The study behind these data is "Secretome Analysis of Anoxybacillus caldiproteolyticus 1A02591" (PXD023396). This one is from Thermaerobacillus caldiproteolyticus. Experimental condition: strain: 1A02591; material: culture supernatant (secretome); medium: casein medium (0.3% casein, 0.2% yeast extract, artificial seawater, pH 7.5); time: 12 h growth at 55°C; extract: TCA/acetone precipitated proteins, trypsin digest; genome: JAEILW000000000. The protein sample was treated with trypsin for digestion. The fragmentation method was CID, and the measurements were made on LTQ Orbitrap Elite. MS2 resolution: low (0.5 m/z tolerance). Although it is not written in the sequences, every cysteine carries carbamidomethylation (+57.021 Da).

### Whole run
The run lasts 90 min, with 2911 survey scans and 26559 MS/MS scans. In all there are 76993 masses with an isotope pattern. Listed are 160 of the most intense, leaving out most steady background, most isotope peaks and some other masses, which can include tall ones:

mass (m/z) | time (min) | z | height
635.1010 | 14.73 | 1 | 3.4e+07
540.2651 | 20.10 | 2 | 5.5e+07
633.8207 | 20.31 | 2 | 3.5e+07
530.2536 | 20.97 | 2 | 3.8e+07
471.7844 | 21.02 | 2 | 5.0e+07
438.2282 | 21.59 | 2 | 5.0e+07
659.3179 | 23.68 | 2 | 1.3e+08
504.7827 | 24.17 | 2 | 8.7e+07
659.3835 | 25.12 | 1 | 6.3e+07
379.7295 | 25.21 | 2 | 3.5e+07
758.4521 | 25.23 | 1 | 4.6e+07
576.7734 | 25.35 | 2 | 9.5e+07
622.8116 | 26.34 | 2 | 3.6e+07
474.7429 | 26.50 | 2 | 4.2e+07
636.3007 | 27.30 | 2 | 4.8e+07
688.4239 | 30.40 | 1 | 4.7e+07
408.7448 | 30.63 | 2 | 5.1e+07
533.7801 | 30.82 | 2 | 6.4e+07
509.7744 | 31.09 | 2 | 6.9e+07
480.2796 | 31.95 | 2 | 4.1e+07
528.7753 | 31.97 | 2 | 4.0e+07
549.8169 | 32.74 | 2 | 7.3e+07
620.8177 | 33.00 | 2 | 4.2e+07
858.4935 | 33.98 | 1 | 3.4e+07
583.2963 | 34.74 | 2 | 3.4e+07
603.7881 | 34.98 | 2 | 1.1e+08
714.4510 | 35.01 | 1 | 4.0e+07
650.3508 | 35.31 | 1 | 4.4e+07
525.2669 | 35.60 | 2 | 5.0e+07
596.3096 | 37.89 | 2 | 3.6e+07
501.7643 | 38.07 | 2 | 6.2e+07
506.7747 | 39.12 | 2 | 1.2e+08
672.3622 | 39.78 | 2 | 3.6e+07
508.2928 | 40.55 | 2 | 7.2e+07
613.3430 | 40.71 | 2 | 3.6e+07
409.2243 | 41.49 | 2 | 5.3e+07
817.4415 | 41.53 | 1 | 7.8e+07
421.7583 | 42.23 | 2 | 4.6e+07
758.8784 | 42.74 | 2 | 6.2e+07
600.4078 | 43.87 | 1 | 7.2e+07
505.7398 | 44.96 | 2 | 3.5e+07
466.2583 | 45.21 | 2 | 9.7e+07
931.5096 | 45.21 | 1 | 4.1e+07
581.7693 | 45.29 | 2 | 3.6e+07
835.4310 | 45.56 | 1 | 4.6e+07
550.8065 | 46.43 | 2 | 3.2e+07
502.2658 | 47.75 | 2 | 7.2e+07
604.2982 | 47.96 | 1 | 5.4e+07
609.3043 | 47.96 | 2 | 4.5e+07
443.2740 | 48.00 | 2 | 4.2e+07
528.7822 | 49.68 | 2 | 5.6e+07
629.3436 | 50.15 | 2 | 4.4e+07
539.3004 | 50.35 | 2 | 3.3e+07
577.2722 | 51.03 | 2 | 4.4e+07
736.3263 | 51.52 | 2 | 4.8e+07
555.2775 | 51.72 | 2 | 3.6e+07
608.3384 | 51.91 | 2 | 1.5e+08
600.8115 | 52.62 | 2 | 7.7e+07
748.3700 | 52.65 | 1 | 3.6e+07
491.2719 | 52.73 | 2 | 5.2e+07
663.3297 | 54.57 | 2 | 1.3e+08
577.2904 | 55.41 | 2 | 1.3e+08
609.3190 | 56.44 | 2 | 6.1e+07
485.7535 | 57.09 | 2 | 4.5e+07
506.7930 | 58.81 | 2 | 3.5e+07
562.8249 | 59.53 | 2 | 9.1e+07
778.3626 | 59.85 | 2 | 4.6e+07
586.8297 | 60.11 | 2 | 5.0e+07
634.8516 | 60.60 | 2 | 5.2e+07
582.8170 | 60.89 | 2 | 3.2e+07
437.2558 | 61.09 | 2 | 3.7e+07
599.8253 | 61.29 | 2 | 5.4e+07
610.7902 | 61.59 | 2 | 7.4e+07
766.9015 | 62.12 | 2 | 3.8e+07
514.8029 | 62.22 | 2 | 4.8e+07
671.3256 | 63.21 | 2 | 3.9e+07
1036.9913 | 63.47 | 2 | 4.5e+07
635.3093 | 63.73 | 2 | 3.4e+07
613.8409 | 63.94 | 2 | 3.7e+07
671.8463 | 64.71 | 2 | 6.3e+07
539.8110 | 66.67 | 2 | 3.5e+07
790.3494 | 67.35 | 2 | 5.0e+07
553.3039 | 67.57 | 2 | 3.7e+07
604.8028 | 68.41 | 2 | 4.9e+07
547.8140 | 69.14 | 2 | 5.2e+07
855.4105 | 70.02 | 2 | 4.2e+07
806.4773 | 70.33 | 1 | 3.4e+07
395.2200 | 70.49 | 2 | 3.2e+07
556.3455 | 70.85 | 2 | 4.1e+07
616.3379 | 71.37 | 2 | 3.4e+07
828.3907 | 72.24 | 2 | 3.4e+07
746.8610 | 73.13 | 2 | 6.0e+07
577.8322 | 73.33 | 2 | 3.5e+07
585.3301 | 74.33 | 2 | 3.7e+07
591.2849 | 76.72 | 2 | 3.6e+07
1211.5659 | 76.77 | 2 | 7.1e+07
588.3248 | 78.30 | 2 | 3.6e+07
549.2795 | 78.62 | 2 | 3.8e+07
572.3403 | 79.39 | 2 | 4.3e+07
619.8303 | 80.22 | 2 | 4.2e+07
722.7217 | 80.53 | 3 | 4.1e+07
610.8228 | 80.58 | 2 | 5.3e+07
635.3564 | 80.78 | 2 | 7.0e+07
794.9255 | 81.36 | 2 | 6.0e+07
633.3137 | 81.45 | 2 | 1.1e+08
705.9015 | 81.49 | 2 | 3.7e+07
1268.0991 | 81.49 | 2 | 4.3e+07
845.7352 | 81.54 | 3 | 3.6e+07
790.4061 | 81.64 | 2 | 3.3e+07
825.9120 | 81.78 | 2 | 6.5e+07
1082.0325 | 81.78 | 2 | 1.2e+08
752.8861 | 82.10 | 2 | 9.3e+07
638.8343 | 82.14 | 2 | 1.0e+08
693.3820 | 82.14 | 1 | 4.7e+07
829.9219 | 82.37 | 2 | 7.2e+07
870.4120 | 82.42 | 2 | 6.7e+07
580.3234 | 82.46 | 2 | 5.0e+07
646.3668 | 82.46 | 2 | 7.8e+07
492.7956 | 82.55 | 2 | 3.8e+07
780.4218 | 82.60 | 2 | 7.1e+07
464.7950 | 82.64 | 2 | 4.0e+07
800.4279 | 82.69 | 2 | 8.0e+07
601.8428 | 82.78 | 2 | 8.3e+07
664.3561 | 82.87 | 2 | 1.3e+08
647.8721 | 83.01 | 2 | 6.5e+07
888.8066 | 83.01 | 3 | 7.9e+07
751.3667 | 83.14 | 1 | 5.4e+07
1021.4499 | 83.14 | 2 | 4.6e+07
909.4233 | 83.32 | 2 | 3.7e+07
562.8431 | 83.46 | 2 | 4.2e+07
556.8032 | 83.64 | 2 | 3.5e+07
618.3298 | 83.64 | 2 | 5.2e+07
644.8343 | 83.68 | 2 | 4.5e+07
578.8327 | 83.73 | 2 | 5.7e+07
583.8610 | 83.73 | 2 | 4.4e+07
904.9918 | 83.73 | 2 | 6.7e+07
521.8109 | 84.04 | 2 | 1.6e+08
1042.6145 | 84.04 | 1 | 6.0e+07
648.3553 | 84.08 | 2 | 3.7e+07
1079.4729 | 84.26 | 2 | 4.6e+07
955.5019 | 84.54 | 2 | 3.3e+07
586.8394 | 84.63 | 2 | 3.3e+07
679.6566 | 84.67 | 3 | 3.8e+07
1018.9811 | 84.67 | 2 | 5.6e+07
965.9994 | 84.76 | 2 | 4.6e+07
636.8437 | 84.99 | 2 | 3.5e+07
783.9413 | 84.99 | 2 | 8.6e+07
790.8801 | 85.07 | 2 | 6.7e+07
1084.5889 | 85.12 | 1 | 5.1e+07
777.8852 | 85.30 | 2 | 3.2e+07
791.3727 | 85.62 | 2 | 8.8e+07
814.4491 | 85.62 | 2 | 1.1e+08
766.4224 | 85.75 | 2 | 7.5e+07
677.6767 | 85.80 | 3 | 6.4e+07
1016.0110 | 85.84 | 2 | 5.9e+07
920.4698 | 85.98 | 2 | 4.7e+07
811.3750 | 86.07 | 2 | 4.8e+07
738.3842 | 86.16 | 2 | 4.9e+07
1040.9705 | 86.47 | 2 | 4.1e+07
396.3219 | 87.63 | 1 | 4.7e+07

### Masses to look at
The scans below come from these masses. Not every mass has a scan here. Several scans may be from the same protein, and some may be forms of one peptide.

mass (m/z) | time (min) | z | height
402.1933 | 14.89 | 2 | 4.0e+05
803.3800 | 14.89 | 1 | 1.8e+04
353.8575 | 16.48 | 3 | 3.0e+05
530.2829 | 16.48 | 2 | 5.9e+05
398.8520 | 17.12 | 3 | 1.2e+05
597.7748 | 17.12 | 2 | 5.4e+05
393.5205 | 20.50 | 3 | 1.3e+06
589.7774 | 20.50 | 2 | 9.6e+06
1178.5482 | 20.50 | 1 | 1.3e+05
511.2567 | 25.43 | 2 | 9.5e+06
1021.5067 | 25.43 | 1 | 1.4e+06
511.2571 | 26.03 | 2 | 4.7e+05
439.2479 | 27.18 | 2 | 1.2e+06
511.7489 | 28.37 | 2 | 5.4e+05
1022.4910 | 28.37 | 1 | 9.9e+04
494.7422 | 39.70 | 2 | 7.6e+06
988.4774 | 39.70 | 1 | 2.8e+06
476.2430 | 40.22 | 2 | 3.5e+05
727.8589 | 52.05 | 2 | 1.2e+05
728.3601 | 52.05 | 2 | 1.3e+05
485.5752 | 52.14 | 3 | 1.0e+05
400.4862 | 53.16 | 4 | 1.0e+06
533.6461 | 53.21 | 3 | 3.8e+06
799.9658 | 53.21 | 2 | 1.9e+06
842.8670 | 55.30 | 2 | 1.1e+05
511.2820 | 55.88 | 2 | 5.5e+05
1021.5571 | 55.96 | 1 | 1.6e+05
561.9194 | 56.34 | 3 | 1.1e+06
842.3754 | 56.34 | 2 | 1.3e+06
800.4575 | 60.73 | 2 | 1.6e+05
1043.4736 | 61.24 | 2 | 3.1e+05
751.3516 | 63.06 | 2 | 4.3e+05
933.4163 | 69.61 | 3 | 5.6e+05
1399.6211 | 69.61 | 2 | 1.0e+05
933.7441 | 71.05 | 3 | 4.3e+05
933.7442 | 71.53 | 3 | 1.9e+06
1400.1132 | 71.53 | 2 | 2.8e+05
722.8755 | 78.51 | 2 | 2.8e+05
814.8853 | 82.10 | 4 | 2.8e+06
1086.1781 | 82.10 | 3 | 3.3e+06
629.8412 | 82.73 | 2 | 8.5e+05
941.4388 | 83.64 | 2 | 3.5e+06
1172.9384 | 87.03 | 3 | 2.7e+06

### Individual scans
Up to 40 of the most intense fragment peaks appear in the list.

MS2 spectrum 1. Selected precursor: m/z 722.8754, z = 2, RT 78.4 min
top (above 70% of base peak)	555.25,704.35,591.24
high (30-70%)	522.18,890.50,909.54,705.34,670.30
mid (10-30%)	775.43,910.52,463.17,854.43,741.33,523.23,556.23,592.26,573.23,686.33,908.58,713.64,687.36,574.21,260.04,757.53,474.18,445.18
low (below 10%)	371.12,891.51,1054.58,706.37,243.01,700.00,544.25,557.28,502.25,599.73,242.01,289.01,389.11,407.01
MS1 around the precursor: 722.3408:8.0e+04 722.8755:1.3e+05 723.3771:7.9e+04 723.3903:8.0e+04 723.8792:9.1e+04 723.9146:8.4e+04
Labelled peaks: 555.25 [y5] | 670.30 [y6 +D] | 741.33 [y7 +A] | 371.12 [y7^2+] | 854.43 [y8 +I] | 1054.58 [y10 +SL] | 591.24 [b6] | 704.35 [b7 +I] | 775.43 [b8 +A] | 890.50 [b9 +D] | 573.23 [b6-H2O] | 686.33 [b7-H2O] | 556.23 [y5 isotope] | 592.26 [b6 isotope] | 705.34 [b7 isotope] | 891.51 [b9 isotope]
Best candidate: GAYVSLIADPPADR, 90%

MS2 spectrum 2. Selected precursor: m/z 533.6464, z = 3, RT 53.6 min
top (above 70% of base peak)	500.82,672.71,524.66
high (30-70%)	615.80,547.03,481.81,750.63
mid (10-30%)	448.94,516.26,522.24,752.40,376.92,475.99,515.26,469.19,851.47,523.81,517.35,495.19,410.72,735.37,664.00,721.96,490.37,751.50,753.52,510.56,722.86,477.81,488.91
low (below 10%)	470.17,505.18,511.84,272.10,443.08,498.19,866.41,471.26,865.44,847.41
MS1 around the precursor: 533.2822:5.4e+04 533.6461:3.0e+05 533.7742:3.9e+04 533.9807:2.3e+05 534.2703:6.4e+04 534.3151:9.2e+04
Labelled peaks: 272.10 [y2 +PR] | 752.40 [y6] | 376.92 [y6^2+] | 865.44 [y7 +L] | 547.03 [y9^2+ +NL] | 615.80 [y10^2+ +H] | 672.71 [y11^2+ +N] | 448.94 [y11^3+] | 721.96 [y12^2+ +V] | 481.81 [y12^3+] | 750.63 [y13^2+ +G] | 500.82 [y13^3+] | 847.41 [b8] | 753.52 [y6 isotope]
Best candidate: VGVNHNLLPINRPR, 99%

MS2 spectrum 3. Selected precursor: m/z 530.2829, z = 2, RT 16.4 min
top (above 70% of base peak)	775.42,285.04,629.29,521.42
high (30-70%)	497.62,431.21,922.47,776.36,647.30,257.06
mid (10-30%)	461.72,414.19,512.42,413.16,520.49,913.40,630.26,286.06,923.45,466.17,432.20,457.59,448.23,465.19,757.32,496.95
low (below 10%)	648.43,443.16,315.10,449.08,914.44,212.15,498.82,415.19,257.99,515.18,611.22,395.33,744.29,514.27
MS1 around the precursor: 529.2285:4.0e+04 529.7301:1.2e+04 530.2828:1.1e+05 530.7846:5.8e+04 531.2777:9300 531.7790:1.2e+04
Labelled peaks: 431.21 [y4] | 647.30 [y6 +TD] | 775.42 [y7 +K] | 922.47 [y8 +F] | 461.72 [y8^2+] | 285.04 [b2 +HF] | 413.16 [b3 +K] | 514.27 [b4 +T] | 629.29 [b5 +D] | 757.32 [b6 +Q] | 913.40 [b8 +GV] | 414.19 [y4-NH3] | 395.33 [b3-H2O] | 611.22 [b5-H2O] | 257.06 [a2] | 315.10 [b5^2+ or y6-H2O^2+] | 521.42 [precursor-H2O^2+] | 415.19 [y4-NH3 isotope] | 432.20 [y4 isotope] | 648.43 [y6 isotope] | 776.36 [y7 isotope] | 914.44 [b8 isotope] | 923.45 [y8 isotope]
Best candidate: HFKTDQGVK, 99%

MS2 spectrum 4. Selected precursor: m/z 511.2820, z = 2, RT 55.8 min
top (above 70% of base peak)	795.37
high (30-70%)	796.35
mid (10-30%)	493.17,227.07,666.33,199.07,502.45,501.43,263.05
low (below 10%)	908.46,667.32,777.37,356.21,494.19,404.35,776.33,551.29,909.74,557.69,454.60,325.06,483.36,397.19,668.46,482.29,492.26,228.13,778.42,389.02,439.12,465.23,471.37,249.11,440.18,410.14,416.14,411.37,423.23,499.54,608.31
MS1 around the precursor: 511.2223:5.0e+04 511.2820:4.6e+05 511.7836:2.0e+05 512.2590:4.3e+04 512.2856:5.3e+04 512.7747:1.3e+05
Labelled peaks: 423.23 [y3 +YIK] | 551.29 [y5 +GA] | 666.33 [y6 +N[Deamidated]] | 795.37 [y7 +E] | 908.46 [y8 +L] | 227.07 [b2 +IL] | 356.21 [b3 +E] | 471.37 [b4 +N[Deamidated]] | 777.37 [y7-H2O] | 199.07 [a2] | 502.45 [precursor-H2O^2+] | 667.32 [y6 isotope] | 796.35 [y7 isotope]
Best candidate: ILEN[Deamidated]GAYIK, 99%

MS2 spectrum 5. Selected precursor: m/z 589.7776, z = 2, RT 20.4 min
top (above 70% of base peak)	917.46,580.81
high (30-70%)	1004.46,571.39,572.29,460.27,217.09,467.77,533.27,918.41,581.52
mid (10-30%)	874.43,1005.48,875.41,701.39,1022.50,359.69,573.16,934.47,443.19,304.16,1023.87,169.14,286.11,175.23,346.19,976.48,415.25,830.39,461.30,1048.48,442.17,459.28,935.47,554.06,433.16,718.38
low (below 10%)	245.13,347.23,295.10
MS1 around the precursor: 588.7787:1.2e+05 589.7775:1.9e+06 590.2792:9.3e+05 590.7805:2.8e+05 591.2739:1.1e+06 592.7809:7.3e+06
Labelled peaks: 175.23 [y1 +R] | 460.27 [y3 +RE] | 295.10 [y4^2+ +E] | 718.38 [y5 +E] | 359.69 [y5^2+] | 934.47 [y7 +SE] | 467.77 [y7^2+] | 533.27 [y8^2+ +M] | 245.13 [b2 +LM] | 1004.46 [b8] | 830.39 [y6-NH3] | 415.25 [y6-H2O^2+] | 917.46 [y7-NH3] | 1048.48 [y8-NH3] | 443.19 [b4-H2O] | 217.09 [a2] | 976.48 [a8] | 286.11 [y2-H2O or y4-H2O^2+] | 304.16 [y2 or a3] | 701.39 [b6-H2O or y5-NH3] | 580.81 [precursor-H2O^2+] | 918.41 [y7-NH3 isotope] | 935.47 [y7 isotope] | 1005.48 [b8 isotope]
Best candidate: LMSEEERER, 99%

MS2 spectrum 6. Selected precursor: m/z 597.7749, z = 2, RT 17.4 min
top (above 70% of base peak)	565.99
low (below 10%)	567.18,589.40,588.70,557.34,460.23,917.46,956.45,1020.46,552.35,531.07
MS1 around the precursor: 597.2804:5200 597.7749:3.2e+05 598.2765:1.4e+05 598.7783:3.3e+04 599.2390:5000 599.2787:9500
Labelled peaks: 460.23 [y3 +RER] | 1020.46 [b8] | 588.70 [precursor-H2O^2+]
Best candidate: LM[Oxidation]SEEERER, 90%

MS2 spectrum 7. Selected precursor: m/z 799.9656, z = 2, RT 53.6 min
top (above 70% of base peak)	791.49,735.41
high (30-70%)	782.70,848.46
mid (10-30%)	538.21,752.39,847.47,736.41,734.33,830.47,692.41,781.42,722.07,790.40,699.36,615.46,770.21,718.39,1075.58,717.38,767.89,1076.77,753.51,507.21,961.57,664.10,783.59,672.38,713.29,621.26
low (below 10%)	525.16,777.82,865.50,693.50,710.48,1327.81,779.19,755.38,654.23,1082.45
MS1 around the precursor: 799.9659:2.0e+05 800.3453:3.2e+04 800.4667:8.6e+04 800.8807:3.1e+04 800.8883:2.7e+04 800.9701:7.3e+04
The same neutral mass as scan 2, at another charge and at about the same time. Recurring here: scan 2's b8, y6, y7, y10^2+, y11^2+ and y12^2+.
Labelled peaks: 752.39 [y6] | 865.50 [y7 +L] | 615.46 [y10^2+ +HNL] | 672.38 [y11^2+ +N] | 722.07 [y12^2+ +V] | 507.21 [b5] | 621.26 [b6 +N] | 734.33 [b7 +L] | 847.47 [b8 +L] | 1327.81 [b12] | 525.16 [y4-NH3] | 735.41 [y6-NH3] | 848.46 [y7-NH3] | 961.57 [y8-NH3] | 1075.58 [y9-NH3] | 717.38 [b7-NH3] | 830.47 [b8-NH3] | 736.41 [y6-NH3 isotope] | 753.51 [y6 isotope]
Best candidate: VGVNHNLLPINRPR, 99%

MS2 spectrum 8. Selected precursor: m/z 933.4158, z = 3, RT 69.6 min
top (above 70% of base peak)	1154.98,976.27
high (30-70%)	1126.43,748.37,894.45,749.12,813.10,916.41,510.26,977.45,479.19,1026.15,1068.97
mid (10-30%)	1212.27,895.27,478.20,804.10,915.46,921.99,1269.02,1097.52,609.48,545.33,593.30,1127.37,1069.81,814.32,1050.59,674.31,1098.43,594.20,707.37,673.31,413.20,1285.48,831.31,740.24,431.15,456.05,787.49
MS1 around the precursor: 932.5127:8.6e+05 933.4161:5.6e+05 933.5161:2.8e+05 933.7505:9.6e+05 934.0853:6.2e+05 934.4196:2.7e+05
Labelled peaks: 413.20 [y3 +EHK] | 510.26 [y4 +P] | 609.48 [y5 +V] | 1050.59 [y10] | 748.37 [y14^2+] | 813.10 [y15^2+ +E] | 894.45 [y16^2+ +Y] | 976.27 [y17^2+ +Y] | 1068.97 [y19^2+ +SV] | 1097.52 [y20^2+ +G] | 1126.43 [y21^2+ +G] | 1154.98 [y22^2+ +G] | 1269.02 [y24^2+ +NN] | 804.10 [y15-H2O^2+] | 831.31 [b9-NH3] | 1285.48 [b12-H2O]
Best candidate: FDNNGGGSVYYEPNSFGGPTEVPEHK, 99%

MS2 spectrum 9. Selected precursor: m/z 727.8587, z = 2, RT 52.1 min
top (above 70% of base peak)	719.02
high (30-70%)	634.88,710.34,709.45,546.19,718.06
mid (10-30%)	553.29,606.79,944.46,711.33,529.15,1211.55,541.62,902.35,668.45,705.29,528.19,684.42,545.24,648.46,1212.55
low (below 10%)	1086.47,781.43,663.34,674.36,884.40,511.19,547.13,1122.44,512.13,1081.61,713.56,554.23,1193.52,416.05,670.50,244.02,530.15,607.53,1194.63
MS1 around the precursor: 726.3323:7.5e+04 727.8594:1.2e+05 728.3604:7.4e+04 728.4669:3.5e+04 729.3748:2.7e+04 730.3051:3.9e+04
Labelled peaks: 244.02 [y2 +PK] | 553.29 [y5 +THA] | 668.45 [y6 +D] | 781.43 [y7 +L] | 944.46 [y8 +Y] | 1081.61 [y9 +H] | 1212.55 [y10 +M] | 663.34 [y11^2+ +I] | 511.19 [b4] | 674.36 [b5 +Y] | 902.35 [b7 +LD] | 1211.55 [b10 +THA] | 884.40 [b7-H2O] | 1122.44 [b9-H2O] | 1193.52 [b10-H2O] | 719.02 [precursor-H2O^2+] | 554.23 [y5 isotope]
Best candidate: EIMHYLDTHAPK, 99%

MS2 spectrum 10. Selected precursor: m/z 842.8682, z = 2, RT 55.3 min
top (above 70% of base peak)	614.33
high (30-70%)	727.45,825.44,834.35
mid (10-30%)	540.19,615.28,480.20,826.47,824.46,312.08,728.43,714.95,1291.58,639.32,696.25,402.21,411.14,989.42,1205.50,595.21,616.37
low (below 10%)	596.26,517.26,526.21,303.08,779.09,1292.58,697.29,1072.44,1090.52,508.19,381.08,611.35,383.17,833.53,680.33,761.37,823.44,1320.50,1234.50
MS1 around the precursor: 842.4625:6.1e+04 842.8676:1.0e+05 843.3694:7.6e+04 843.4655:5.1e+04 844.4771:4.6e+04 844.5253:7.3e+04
Labelled peaks: 480.20 [y4] | 595.21 [y5 +N[Deamidated]] | 696.25 [y6 +T] | 1234.50 [y10] | 1291.58 [y11 +G] | 714.95 [y12^2+ +H] | 779.09 [y14^2+ +GA] | 614.33 [b7] | 761.37 [b8 +F] | 381.08 [b8^2+] | 989.42 [b10 +EV] | 1090.52 [b11 +T] | 1205.50 [b12 +N[Deamidated]] | 1320.50 [b13 +D] | 1072.44 [b11-H2O] | 615.28 [b7 isotope] | 697.29 [y6 isotope] | 1292.58 [y11 isotope]
Best candidate: GAGAHGYFEVTN[Deamidated]DMSK, 99%

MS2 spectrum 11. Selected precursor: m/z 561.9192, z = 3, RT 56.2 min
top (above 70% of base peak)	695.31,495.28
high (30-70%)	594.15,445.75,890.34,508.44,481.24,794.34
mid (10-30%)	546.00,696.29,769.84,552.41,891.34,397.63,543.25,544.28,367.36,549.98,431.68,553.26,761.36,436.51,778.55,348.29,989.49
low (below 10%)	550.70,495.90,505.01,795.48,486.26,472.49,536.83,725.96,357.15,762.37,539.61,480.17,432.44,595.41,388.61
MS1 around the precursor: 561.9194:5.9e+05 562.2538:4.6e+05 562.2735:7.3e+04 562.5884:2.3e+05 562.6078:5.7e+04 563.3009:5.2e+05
Against scan 10, the neutral mass is about 0.99 Da lighter. Shared peaks include scan 10's b8, b10 and y4.
Labelled peaks: 480.17 [y4] | 594.15 [y5 +N] | 695.31 [y6 +T] | 794.34 [y7 +V] | 397.63 [y7^2+] | 778.55 [y14^2+] | 543.25 [y15^3+ +A] | 761.36 [b8] | 890.34 [b9 +E] | 445.75 [b9^2+] | 989.49 [b10 +V] | 495.28 [b10^2+] | 546.00 [b11^2+ +T] | 725.96 [b14^2+ +NDM] | 486.26 [b10-H2O^2+] | 696.29 [y6 isotope] | 762.37 [b8 isotope] | 795.48 [y7 isotope] | 891.34 [b9 isotope]
Best candidate: GAGAHGYFEVTNDMSK, 90%

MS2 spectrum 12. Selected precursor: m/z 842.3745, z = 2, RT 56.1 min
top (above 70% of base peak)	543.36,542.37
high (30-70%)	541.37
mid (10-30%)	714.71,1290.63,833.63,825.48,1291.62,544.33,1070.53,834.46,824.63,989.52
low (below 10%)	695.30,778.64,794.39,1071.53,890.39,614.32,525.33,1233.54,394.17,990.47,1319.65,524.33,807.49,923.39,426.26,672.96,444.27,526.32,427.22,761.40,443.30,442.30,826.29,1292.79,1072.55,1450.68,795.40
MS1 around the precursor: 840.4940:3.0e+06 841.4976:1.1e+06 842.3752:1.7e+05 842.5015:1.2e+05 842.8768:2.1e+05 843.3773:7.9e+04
The same neutral mass as scan 11, in a different charge state and at about the same time. Recurring here: scan 11's b8, b9, b10, y6, y7 and y14^2+.
Labelled peaks: 695.30 [y6] | 794.39 [y7 +V] | 923.39 [y8 +E] | 1070.53 [y9 +F] | 1233.54 [y10 +Y] | 1290.63 [y11 +G] | 714.71 [y12^2+ +H] | 778.64 [y14^2+ +GA] | 394.17 [b5] | 614.32 [b7 +GY] | 761.40 [b8 +F] | 890.39 [b9 +E] | 989.52 [b10 +V] | 1319.65 [b13 +TND] | 1450.68 [b14 +M] | 833.63 [precursor-H2O^2+] | 795.40 [y7 isotope] | 990.47 [b10 isotope] | 1071.53 [y9 isotope] | 1291.62 [y11 isotope]
Best candidate: GAGAHGYFEVTNDMSK, 99%

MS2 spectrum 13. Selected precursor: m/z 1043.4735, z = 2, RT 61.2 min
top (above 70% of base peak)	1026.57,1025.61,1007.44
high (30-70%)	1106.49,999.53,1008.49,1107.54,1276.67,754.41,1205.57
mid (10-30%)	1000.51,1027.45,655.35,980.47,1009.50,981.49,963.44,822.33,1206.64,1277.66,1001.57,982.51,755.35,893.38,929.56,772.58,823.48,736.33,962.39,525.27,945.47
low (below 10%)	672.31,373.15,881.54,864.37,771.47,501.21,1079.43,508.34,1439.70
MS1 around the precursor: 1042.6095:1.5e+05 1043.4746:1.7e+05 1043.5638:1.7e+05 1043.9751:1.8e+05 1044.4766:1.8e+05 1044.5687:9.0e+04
Labelled peaks: 822.33 [y7] | 893.38 [y8 +A] | 1007.44 [y9 +N] | 1106.49 [y10 +V] | 1205.57 [y11 +V] | 1276.67 [y12 +A] | 1439.70 [y13 +Y] | 881.54 [b8] | 980.47 [b9 +V] | 1079.43 [b10 +V] | 864.37 [b8-NH3] | 962.39 [b9-H2O] | 963.44 [b9-NH3] | 1008.49 [y9 isotope] | 1107.54 [y10 isotope] | 1206.64 [y11 isotope] | 1277.66 [y12 isotope]
Best candidate: NQTTSDYAVVNADDNTVMK, 90%

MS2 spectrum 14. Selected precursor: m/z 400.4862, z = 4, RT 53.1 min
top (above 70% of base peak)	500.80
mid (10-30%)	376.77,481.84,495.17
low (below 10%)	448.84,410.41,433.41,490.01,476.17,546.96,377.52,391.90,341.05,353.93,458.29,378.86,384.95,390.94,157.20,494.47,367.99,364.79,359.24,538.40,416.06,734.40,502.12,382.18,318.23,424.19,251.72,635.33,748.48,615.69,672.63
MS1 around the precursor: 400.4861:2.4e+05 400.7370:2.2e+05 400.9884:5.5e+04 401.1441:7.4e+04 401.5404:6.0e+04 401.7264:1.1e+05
Same neutral mass as scan 2, in a different charge state and at about the same time. Shared peaks include that scan's y6^2+, y9^2+, y11^3+, y12^3+ and y13^3+.
Labelled peaks: 376.77 [y6^2+] | 433.41 [y7^2+ +L] | 490.01 [y8^2+ +L] | 546.96 [y9^2+ +N] | 448.84 [y11^3+ +NH] | 481.84 [y12^3+ +V] | 500.80 [y13^3+ +G] | 410.41 [y3-H2O] | 495.17 [y13-NH3^3+]
Best candidate: VGVNHNLLPINRPR, 99%

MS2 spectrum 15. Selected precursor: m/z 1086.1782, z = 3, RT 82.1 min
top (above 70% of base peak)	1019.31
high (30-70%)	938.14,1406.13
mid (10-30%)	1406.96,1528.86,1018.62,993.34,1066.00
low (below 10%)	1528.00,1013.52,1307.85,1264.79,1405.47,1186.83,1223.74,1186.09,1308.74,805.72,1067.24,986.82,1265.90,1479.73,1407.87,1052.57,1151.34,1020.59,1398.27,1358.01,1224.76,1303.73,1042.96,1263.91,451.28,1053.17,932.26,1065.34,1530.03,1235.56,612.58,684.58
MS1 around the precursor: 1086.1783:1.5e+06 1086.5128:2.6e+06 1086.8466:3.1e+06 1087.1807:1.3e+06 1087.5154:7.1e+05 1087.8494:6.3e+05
Labelled peaks: 451.28 [y3 +LYR] | 1223.74 [y10] | 993.34 [y16^2+] | 1042.96 [y17^2+ +V] | 1186.09 [y20^2+ +AES] | 1307.85 [y23^2+ +SGV] | 1406.13 [y25^2+ +PV] | 1528.00 [y27^2+ +PF] | 1019.31 [y27^3+] | 1052.57 [y28^3+ +T] | 1224.76 [y10 isotope]
Best candidate: TTPFPVSGVAESVPYDRDDHYTQAGDLYR, 90%

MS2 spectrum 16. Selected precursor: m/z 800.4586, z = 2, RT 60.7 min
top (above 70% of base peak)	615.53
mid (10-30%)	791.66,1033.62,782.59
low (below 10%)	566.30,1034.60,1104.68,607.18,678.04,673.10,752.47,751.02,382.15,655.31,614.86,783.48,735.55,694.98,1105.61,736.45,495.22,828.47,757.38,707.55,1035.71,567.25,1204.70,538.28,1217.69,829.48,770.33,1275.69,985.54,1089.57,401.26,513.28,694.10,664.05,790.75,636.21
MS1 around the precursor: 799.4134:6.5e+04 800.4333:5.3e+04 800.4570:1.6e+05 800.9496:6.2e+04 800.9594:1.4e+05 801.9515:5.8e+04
Relative to scan 2, the neutral mass is about 0.99 Da heavier. Shared peaks include that scan's y6, y10^2+, y11^2+ and y13^2+.
Labelled peaks: 655.31 [y5] | 752.47 [y6 +P] | 615.53 [y10^2+] | 673.10 [y11^2+ +N[Deamidated]] | 751.02 [y13^2+ +GV] | 791.66 [precursor-H2O^2+]
Best candidate: VGVN[Deamidated]HNLLPINRPR, 55%; VGVNHN[Deamidated]LLPINRPR, 5%
The fragments leave the site open.

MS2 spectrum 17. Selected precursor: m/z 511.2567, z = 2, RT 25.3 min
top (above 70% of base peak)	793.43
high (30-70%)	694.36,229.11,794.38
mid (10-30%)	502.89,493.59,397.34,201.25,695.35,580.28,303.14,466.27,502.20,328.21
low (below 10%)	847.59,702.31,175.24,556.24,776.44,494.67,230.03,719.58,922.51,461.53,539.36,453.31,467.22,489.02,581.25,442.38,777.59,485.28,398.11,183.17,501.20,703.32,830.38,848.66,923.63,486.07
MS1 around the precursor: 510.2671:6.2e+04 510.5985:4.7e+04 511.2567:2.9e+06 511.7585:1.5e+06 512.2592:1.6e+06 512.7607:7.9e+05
Labelled peaks: 175.24 [y1 +R] | 303.14 [y2 +Q] | 466.27 [y3 +Y] | 580.28 [y4 +N] | 694.36 [y5 +N] | 793.43 [y6 +V] | 397.34 [y6^2+] | 922.51 [y7 +E] | 229.11 [b2 +VE] | 328.21 [b3 +V] | 442.38 [b4 +N] | 556.24 [b5 +N] | 776.44 [y6-NH3] | 539.36 [b5-NH3] | 702.31 [b6-NH3] | 830.38 [b7-NH3] | 201.25 [a2] | 502.20 [precursor-H2O^2+] | 467.22 [y3 isotope] | 581.25 [y4 isotope] | 695.35 [y5 isotope] | 703.32 [b6-NH3 isotope] | 777.59 [y6-NH3 isotope] | 794.38 [y6 isotope] | 923.63 [y7 isotope]
Best candidate: VEVNNYQR, 99%

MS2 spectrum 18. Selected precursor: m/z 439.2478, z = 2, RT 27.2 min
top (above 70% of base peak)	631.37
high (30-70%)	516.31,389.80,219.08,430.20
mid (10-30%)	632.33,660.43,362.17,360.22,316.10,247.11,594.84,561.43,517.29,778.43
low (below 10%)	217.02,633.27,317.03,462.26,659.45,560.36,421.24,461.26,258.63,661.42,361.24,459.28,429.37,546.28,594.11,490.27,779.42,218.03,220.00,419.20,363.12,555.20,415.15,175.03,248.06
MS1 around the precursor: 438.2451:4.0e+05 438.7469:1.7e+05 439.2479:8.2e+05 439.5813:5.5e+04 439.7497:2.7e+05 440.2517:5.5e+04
Labelled peaks: 175.03 [y1 +R] | 360.22 [y3 +GK] | 459.28 [y4 +V] | 516.31 [y5 +G] | 258.63 [y5^2+] | 631.37 [y6 +N[Deamidated]] | 316.10 [y6^2+] | 778.43 [y7 +F] | 389.80 [y7^2+] | 247.11 [b2 +VF] | 362.17 [b3 +N[Deamidated]] | 419.20 [b4 +G] | 219.08 [a2] | 490.27 [a5] | 430.20 [precursor-H2O^2+] | 361.24 [y3 isotope] | 363.12 [b3 isotope] | 517.29 [y5 isotope] | 632.33 [y6 isotope] | 779.42 [y7 isotope]
Best candidate: VFN[Deamidated]GVGKR, 99%

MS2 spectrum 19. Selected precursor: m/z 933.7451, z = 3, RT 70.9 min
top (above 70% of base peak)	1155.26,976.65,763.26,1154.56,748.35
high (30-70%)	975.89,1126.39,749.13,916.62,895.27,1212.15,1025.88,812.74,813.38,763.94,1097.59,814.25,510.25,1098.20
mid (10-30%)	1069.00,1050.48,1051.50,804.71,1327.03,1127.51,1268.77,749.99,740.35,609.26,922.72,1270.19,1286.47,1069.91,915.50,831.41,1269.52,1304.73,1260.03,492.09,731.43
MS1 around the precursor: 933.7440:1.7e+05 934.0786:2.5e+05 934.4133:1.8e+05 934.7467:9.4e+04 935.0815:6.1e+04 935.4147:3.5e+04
Against scan 8, the neutral mass is about 0.99 Da heavier. The peaks in common include scan 8's y10, y14^2+, y15^2+, y17^2+, y19^2+, y20^2+, y21^2+ and y22^2+.
Labelled peaks: 510.25 [y4] | 609.26 [y5 +V] | 1050.48 [y10] | 748.35 [y14^2+] | 812.74 [y15^2+ +E] | 975.89 [y17^2+ +YY] | 1025.88 [y18^2+ +V] | 1069.00 [y19^2+ +S] | 1097.59 [y20^2+ +G] | 1126.39 [y21^2+ +G] | 1154.56 [y22^2+ +G] | 1212.15 [y23^2+ +N[Deamidated]] | 492.09 [b4] | 1304.73 [b12] | 1260.03 [y24-H2O^2+] | 831.41 [b9-H2O] | 1286.47 [b12-H2O] | 1327.03 [b25^2+ or y25^2+]
Best candidate: FDNN[Deamidated]GGGSVYYEPNSFGGPTEVPEHK, 85%; FDN[Deamidated]NGGGSVYYEPNSFGGPTEVPEHK, 5%
The fragments leave the site open.

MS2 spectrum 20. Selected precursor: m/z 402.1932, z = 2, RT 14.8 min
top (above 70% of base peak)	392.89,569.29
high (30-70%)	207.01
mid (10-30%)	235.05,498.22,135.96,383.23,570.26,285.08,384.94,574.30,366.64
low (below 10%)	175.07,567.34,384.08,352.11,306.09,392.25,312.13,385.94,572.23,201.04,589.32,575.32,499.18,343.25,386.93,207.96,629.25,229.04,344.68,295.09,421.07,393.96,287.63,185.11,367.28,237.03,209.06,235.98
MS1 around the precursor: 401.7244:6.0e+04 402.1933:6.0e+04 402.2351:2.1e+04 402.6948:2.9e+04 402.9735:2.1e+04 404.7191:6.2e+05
Labelled peaks: 175.07 [y1 +R] | 312.13 [y2 +H] | 383.23 [y3 +A] | 498.22 [y4 +D] | 569.29 [y5 +A] | 285.08 [y5^2+] | 366.64 [y6^2+ +Y] | 235.05 [b2 +AY] | 306.09 [b3 +A] | 421.07 [b4 +D] | 629.25 [b6 +AH] | 295.09 [y2-NH3] | 207.01 [a2] | 392.89 [precursor-H2O^2+] | 135.96 [Y immonium] | 499.18 [y4 isotope] | 570.26 [y5 isotope]
Best candidate: AYADAHR, 99%

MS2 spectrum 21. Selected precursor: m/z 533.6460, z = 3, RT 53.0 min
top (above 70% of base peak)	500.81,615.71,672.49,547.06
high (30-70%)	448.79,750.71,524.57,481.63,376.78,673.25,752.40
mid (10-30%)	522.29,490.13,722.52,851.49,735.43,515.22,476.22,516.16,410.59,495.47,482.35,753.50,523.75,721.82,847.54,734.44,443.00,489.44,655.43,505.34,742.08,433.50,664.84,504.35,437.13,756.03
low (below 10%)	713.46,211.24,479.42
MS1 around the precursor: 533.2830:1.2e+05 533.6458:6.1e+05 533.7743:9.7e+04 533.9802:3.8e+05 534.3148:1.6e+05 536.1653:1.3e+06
The same neutral mass as scan 7, in a different charge state. Recurring here: that scan's b8, y6, y10^2+, y11^2+ and y12^2+.
Labelled peaks: 655.43 [y5] | 752.40 [y6 +P] | 376.78 [y6^2+] | 433.50 [y7^2+ +L] | 547.06 [y9^2+ +NL] | 615.71 [y10^2+ +H] | 672.49 [y11^2+ +N] | 448.79 [y11^3+] | 721.82 [y12^2+ +V] | 481.63 [y12^3+] | 750.71 [y13^2+ +G] | 500.81 [y13^3+] | 847.54 [b8] | 664.84 [b12^2+] | 735.43 [y6-NH3] | 490.13 [y8^2+ or b5-NH3] | 734.44 [b7 or y6-H2O] | 753.50 [y6 isotope]
Best candidate: VGVNHNLLPINRPR, 99%

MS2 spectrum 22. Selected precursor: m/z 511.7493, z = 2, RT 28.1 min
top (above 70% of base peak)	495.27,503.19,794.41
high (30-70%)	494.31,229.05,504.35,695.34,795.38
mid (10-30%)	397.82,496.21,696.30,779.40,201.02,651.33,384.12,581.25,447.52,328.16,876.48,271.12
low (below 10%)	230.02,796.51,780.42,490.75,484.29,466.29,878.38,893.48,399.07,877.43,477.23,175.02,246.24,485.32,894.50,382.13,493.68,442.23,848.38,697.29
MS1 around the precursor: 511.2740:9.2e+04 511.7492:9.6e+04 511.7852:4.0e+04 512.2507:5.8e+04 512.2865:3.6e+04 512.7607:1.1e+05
Compared with scan 17, the neutral mass is about 0.99 Da heavier. The peaks in common include scan 17's b2, b3, b4, y1, y3 and y6^2+.
Labelled peaks: 175.02 [y1 +R] | 466.29 [y3 +YQ] | 581.25 [y4 +N[Deamidated]] | 695.34 [y5 +N] | 794.41 [y6 +V] | 397.82 [y6^2+] | 229.05 [b2 +VE] | 328.16 [b3 +V] | 442.23 [b4 +N] | 848.38 [b7 +N[Deamidated]YQ] | 201.02 [a2] | 503.19 [precursor-H2O^2+] | 696.30 [y5 isotope] | 795.38 [y6 isotope]
Best candidate: VEVNN[Deamidated]YQR, 95%

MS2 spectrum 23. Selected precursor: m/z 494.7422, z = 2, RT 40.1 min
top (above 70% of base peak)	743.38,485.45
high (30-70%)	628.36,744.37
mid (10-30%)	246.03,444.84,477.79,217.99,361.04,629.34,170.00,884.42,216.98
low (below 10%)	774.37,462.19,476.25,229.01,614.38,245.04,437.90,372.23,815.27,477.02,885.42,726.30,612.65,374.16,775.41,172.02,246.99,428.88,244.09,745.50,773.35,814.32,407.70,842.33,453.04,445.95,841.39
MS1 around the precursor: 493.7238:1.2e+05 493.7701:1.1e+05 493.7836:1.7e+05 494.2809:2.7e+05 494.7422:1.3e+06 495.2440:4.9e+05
Labelled peaks: 628.36 [y6] | 743.38 [y7 +D] | 372.23 [y7^2+] | 437.90 [y8^2+ +M] | 246.03 [b2 +NM] | 361.04 [b3 +D] | 842.33 [b8] | 726.30 [y7-NH3] | 229.01 [b2-NH3] | 814.32 [a8] | 217.99 [a2 or y2] | 485.45 [precursor-H2O^2+] | 629.34 [y6 isotope] | 744.37 [y7 isotope]
Best candidate: NMDPELAAK, 90%

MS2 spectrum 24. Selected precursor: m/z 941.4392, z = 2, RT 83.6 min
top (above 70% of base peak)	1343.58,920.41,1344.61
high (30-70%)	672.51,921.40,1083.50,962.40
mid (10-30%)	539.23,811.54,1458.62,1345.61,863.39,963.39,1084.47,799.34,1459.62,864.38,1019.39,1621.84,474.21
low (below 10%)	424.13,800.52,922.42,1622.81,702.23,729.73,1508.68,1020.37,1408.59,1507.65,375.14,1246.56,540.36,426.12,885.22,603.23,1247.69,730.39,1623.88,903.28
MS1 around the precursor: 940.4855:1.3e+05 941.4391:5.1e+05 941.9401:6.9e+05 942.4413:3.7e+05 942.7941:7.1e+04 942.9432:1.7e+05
Labelled peaks: 375.14 [y3 +NNK] | 474.21 [y4 +V] | 603.23 [y5 +E] | 863.39 [y7 +PY] | 920.41 [y8 +G] | 1083.50 [y9 +Y] | 1246.56 [y10 +Y] | 1343.58 [y11 +P] | 672.51 [y11^2+] | 1458.62 [y12 +D] | 729.73 [y12^2+] | 811.54 [y13^2+ +Y] | 885.22 [y14^2+ +F] | 424.13 [b3 +IFY] | 539.23 [b4 +D] | 799.34 [b6 +PY] | 962.40 [b7 +Y] | 1019.39 [b8 +G] | 1408.59 [b11 +PYE] | 1507.65 [b12 +V] | 903.28 [y8-NH3] | 1621.84 [y13 or b13] | 540.36 [b4 isotope] | 800.52 [b6 isotope] | 864.38 [y7 isotope] | 921.40 [y8 isotope] | 963.39 [b7 isotope] | 1020.37 [b8 isotope] | 1084.47 [y9 isotope] | 1247.69 [y10 isotope] | 1344.61 [y11 isotope] | 1459.62 [y12 isotope] | 1508.68 [b12 isotope]
Best candidate: IFYDPYYGPYEVNNK, 99%

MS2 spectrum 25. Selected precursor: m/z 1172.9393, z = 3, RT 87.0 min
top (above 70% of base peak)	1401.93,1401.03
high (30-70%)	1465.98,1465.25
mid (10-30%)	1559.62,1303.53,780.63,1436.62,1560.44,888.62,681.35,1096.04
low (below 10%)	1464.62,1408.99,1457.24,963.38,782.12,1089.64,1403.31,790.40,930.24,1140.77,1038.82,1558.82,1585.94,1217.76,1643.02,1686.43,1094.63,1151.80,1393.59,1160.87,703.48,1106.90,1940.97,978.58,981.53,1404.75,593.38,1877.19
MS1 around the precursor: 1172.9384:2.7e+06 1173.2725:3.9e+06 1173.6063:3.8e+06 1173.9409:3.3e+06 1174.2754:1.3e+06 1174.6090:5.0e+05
Labelled peaks: 981.53 [y8] | 1094.63 [y9 +I] | 703.48 [y12^2+ +PTL] | 1559.62 [y14 +PG] | 780.63 [y14^2+] | 1401.03 [y27^2+] | 1436.62 [y28^2+ +A] | 1465.25 [y29^2+ +G] | 963.38 [y8-H2O] | 1643.02 [y32-H2O^2+] | 1940.97 [b20-NH3] | 1096.04 [y21^2+ or b23-H2O^2+] | 1560.44 [y14 isotope]
Best candidate: LTTSWGAPVGDNQNSITAGSPGPTLIQDVHLLEK, 90%

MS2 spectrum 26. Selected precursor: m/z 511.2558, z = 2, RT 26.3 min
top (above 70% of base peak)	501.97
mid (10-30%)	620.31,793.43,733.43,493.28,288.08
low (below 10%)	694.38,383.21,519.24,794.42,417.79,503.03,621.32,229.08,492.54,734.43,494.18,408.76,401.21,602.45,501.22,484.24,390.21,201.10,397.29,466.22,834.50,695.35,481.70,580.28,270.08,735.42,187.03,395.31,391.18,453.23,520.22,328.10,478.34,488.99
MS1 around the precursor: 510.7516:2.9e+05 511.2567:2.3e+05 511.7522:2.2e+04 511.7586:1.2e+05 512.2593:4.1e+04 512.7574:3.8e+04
The same precursor as scan 17. The peaks in common include that scan's b2, b3, y3, y4, y5, y6 and y6^2+.
Labelled peaks: 466.22 [y3 +YQR] | 580.28 [y4 +N] | 694.38 [y5 +N] | 793.43 [y6 +V] | 397.29 [y6^2+] | 229.08 [b2 +VE] | 328.10 [b3 +V] | 201.10 [a2] | 501.97 [precursor-H2O^2+] | 695.35 [y5 isotope] | 794.42 [y6 isotope]
Best candidate: VEVNNYQR, 98%

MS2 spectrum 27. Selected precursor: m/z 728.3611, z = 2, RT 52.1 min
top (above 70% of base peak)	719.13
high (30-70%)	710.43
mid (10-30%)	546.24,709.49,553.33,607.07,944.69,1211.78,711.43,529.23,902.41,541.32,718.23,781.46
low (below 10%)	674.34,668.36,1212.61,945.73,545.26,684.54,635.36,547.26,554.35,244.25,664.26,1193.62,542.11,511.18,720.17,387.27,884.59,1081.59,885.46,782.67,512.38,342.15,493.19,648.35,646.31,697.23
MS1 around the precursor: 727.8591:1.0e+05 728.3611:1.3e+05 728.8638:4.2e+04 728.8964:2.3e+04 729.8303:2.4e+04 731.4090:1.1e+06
Labelled peaks: 244.25 [y2 +PK] | 553.33 [y5 +THA] | 668.36 [y6 +D] | 781.46 [y7 +L] | 944.69 [y8 +Y] | 1081.59 [y9 +H] | 541.32 [y9^2+] | 1212.61 [y10 +M] | 607.07 [y10^2+] | 511.18 [b4] | 674.34 [b5 +Y] | 902.41 [b7 +LD] | 1211.78 [b10 +THA] | 493.19 [b4-H2O] | 1193.62 [b10-H2O] | 646.31 [a5] | 719.13 [precursor-H2O^2+] | 554.35 [y5 isotope] | 945.73 [y8 isotope]
Best candidate: EIMHYLDTHAPK at M+1, 99%

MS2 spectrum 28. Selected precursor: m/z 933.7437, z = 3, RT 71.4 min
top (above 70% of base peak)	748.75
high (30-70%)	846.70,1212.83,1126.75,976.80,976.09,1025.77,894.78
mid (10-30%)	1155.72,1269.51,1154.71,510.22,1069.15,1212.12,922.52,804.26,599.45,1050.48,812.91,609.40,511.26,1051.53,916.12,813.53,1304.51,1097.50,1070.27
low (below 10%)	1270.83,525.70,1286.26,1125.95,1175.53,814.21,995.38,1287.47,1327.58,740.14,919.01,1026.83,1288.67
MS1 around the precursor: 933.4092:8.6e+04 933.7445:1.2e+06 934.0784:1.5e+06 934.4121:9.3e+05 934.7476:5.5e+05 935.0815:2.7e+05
The same precursor as scan 19. The peaks in common include that scan's y15^2+, y17^2+, y18^2+, y19^2+, y20^2+, y21^2+, y22^2+ and y23^2+.
Labelled peaks: 510.22 [y4] | 609.40 [y5 +V] | 1050.48 [y10] | 525.70 [y10^2+] | 599.45 [y11^2+ +F] | 748.75 [y14^2+ +PNS] | 812.91 [y15^2+ +E] | 976.09 [y17^2+ +YY] | 1025.77 [y18^2+ +V] | 1069.15 [y19^2+ +S] | 1097.50 [y20^2+ +G] | 1125.95 [y21^2+ +G] | 1154.71 [y22^2+ +G] | 1212.12 [y23^2+ +N[Deamidated]] | 1269.51 [y24^2+ +N] | 846.70 [y24^3+] | 1175.53 [b11] | 1304.51 [b12 +E] | 740.14 [y14-NH3^2+] | 995.38 [b10-NH3] | 894.78 [y16^2+ or b17-H2O^2+]
Best candidate: FDNN[Deamidated]GGGSVYYEPNSFGGPTEVPEHK, 90%

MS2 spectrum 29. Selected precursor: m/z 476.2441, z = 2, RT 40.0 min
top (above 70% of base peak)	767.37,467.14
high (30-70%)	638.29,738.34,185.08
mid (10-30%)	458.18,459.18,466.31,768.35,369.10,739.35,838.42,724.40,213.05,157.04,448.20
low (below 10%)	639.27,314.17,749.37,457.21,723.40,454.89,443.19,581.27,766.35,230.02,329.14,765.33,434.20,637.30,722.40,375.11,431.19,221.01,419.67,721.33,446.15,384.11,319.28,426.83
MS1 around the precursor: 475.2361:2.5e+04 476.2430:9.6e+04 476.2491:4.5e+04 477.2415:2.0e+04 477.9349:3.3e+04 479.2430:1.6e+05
Labelled peaks: 319.28 [y3 +ATK] | 434.20 [y4 +D] | 581.27 [y5 +F] | 638.29 [y6 +G] | 767.37 [y7 +E] | 384.11 [y7^2+] | 838.42 [y8 +A] | 419.67 [y8^2+] | 185.08 [b2 +LA] | 314.17 [b3 +E] | 749.37 [y7-H2O] | 157.04 [a2] | 467.14 [precursor-H2O^2+] | 639.27 [y6 isotope] | 768.35 [y7 isotope]
Best candidate: LAEGFDATK, 99%

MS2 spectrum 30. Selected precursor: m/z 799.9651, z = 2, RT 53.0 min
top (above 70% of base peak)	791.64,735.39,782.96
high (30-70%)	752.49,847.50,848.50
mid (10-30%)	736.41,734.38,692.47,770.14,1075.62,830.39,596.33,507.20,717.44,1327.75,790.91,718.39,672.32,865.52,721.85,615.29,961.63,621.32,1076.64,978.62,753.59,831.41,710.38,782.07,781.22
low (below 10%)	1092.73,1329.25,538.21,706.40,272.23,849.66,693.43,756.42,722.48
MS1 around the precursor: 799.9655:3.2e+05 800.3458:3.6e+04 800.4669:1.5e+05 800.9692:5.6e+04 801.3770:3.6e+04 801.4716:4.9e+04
Same neutral mass as scan 21, at another charge and at about the same time. Recurring here: that scan's b8, y6, y10^2+, y11^2+ and y12^2+.
Labelled peaks: 272.23 [y2 +PR] | 752.49 [y6] | 865.52 [y7 +L] | 978.62 [y8 +L] | 1092.73 [y9 +N] | 615.29 [y10^2+ +H] | 672.32 [y11^2+ +N] | 721.85 [y12^2+ +V] | 507.20 [b5] | 621.32 [b6 +N] | 734.38 [b7 +L] | 847.50 [b8 +L] | 1327.75 [b12] | 735.39 [y6-NH3] | 961.63 [y8-NH3] | 1075.62 [y9-NH3] | 717.44 [b7-NH3] | 830.39 [b8-NH3] | 706.40 [a7] | 790.91 [precursor-H2O^2+] | 736.41 [y6-NH3 isotope] | 753.59 [y6 isotope] | 831.41 [b8-NH3 isotope] | 1076.64 [y9-NH3 isotope]
Best candidate: VGVNHNLLPINRPR, 99%

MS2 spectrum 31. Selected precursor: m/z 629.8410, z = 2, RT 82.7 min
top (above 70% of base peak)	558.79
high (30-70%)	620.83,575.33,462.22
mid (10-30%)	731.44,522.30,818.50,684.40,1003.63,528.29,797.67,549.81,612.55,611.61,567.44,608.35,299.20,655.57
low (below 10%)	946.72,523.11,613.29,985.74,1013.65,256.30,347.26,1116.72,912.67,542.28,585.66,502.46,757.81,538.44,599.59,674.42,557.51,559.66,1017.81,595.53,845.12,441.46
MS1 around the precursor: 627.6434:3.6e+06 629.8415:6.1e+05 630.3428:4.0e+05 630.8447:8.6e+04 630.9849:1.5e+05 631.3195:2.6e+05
Labelled peaks: nothing assigned
Best candidate: unidentified

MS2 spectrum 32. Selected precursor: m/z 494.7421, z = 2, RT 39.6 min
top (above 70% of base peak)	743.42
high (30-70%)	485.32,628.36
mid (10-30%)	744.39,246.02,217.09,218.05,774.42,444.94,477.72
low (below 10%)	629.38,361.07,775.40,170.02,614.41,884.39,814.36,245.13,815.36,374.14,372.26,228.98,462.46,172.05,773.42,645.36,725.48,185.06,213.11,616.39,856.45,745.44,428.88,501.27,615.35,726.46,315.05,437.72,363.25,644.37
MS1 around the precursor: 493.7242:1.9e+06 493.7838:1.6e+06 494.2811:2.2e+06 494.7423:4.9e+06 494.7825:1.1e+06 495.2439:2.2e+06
The same precursor as scan 23. Shared peaks include that scan's b2, b3, y6, y7, y7^2+ and y8^2+.
Labelled peaks: 628.36 [y6] | 743.42 [y7 +D] | 372.26 [y7^2+] | 437.72 [y8^2+ +M] | 246.02 [b2 +NM] | 361.07 [b3 +D] | 725.48 [y7-H2O] | 856.45 [y8-H2O] | 228.98 [b2-NH3] | 814.36 [a8] | 485.32 [precursor-H2O^2+] | 629.38 [y6 isotope] | 744.39 [y7 isotope]
Best candidate: NMDPELAAK, 80%

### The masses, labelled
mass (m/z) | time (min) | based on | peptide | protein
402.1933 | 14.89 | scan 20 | AYADAHR | Catalase (A0A7V9Z7W0)
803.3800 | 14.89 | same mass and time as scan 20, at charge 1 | AYADAHR | Catalase (A0A7V9Z7W0)
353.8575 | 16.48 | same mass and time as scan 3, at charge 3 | HFKTDQGVK | Catalase (A0A7V9Z7W0)
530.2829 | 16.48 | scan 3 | HFKTDQGVK | Catalase (A0A7V9Z7W0)
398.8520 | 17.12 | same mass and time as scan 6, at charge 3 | LM[Oxidation]SEEERER | Catalase (A0A7V9Z7W0)
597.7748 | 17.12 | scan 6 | LM[Oxidation]SEEERER | Catalase (A0A7V9Z7W0)
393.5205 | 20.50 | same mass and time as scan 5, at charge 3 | LMSEEERER | Catalase (A0A7V9Z7W0)
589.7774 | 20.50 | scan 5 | LMSEEERER | Catalase (A0A7V9Z7W0)
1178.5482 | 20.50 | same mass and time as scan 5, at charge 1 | LMSEEERER | Catalase (A0A7V9Z7W0)
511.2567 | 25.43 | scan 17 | VEVNNYQR | Catalase (A0A7V9Z7W0)
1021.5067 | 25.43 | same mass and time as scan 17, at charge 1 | VEVNNYQR | Catalase (A0A7V9Z7W0)
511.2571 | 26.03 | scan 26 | VEVNNYQR | Catalase (A0A7V9Z7W0)
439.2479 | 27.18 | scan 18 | VFN[Deamidated]GVGKR | Catalase (A0A7V9Z7W0)
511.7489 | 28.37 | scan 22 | VEVNN[Deamidated]YQR | Catalase (A0A7V9Z7W0)
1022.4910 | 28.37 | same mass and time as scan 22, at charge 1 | VEVNN[Deamidated]YQR | Catalase (A0A7V9Z7W0)
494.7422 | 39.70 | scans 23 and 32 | NMDPELAAK | Catalase (A0A7V9Z7W0)
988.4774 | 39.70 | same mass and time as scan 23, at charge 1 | NMDPELAAK | Catalase (A0A7V9Z7W0)
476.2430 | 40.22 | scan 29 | LAEGFDATK | murD
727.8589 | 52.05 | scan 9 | EIMHYLDTHAPK | GNAT superfamily N-acetyltransferase (A0A7V9Z8E2)
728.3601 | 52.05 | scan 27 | EIMHYLDTHAPK at M+1 | GNAT superfamily N-acetyltransferase (A0A7V9Z8E2)
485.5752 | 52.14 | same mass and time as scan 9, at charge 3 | EIMHYLDTHAPK | GNAT superfamily N-acetyltransferase (A0A7V9Z8E2)
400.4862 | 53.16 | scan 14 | VGVNHNLLPINRPR | Catalase (A0A7V9Z7W0)
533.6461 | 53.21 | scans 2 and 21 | VGVNHNLLPINRPR | Catalase (A0A7V9Z7W0)
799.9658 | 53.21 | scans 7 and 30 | VGVNHNLLPINRPR | Catalase (A0A7V9Z7W0)
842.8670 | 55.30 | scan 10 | GAGAHGYFEVTN[Deamidated]DMSK | Catalase (A0A7V9Z7W0)
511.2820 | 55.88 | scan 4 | ILEN[Deamidated]GAYIK | murD
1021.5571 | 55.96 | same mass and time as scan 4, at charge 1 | ILEN[Deamidated]GAYIK | murD
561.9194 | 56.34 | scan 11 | GAGAHGYFEVTNDMSK | Catalase (A0A7V9Z7W0)
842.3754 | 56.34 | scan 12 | GAGAHGYFEVTNDMSK | Catalase (A0A7V9Z7W0)
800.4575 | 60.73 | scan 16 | VGVN[Deamidated]HNLLPINRPR (uncertain) | Catalase (A0A7V9Z7W0), if the peptide is right
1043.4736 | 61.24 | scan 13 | NQTTSDYAVVNADDNTVMK | murD
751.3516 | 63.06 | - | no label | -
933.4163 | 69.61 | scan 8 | FDNNGGGSVYYEPNSFGGPTEVPEHK | Catalase (A0A7V9Z7W0)
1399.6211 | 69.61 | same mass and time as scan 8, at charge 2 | FDNNGGGSVYYEPNSFGGPTEVPEHK | Catalase (A0A7V9Z7W0)
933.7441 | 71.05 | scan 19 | FDNN[Deamidated]GGGSVYYEPNSFGGPTEVPEHK (site uncertain) | Catalase (A0A7V9Z7W0)
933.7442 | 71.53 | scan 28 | FDNN[Deamidated]GGGSVYYEPNSFGGPTEVPEHK | Catalase (A0A7V9Z7W0)
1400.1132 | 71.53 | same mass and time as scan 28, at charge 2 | FDNN[Deamidated]GGGSVYYEPNSFGGPTEVPEHK | Catalase (A0A7V9Z7W0)
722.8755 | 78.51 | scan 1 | GAYVSLIADPPADR | GNAT superfamily N-acetyltransferase (A0A7V9Z8E2)
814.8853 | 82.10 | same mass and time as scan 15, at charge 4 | TTPFPVSGVAESVPYDRDDHYTQAGDLYR | Catalase (A0A7V9Z7W0)
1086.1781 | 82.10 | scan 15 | TTPFPVSGVAESVPYDRDDHYTQAGDLYR | Catalase (A0A7V9Z7W0)
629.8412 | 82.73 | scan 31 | no label | -
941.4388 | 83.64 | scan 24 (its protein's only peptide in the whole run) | IFYDPYYGPYEVNNK | Spore coat protein JA (A0A7V9Z6T9) (rests on one peptide)
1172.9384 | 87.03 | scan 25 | LTTSWGAPVGDNQNSITAGSPGPTLIQDVHLLEK | Catalase (A0A7V9Z7W0)

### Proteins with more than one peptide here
- Scans 1, 9 and 27: 2 peptides of GNAT superfamily N-acetyltransferase (HNR31_002741, A0A7V9Z8E2, Thermaerobacillus caldiproteolyticus). These scans cover residues 89-114 of its 136 residues.
- Scans 2, 3, 5, 6, 7, 8, 10, 11, 12, 14, 15, 17, 18, 19, 20, 21, 22, 23, 25, 26, 28 and 30: 11 peptides of Catalase (HNR31_002477, A0A7V9Z7W0, Thermaerobacillus caldiproteolyticus). These scans cover residues 5-38, 56-71, 77-84, 213-230, 335-341, 344-365 and 371-434 of its 487 residues. Scans 16 and 32 may belong here too.
- Scans 4, 13 and 29: 3 peptides of UDP-N-acetylmuramoylalanine--D-glutamate ligase (murD, A0A7V9Z4V8, Thermaerobacillus caldiproteolyticus). These scans cover residues 213-240 and 248-256 of its 451 residues.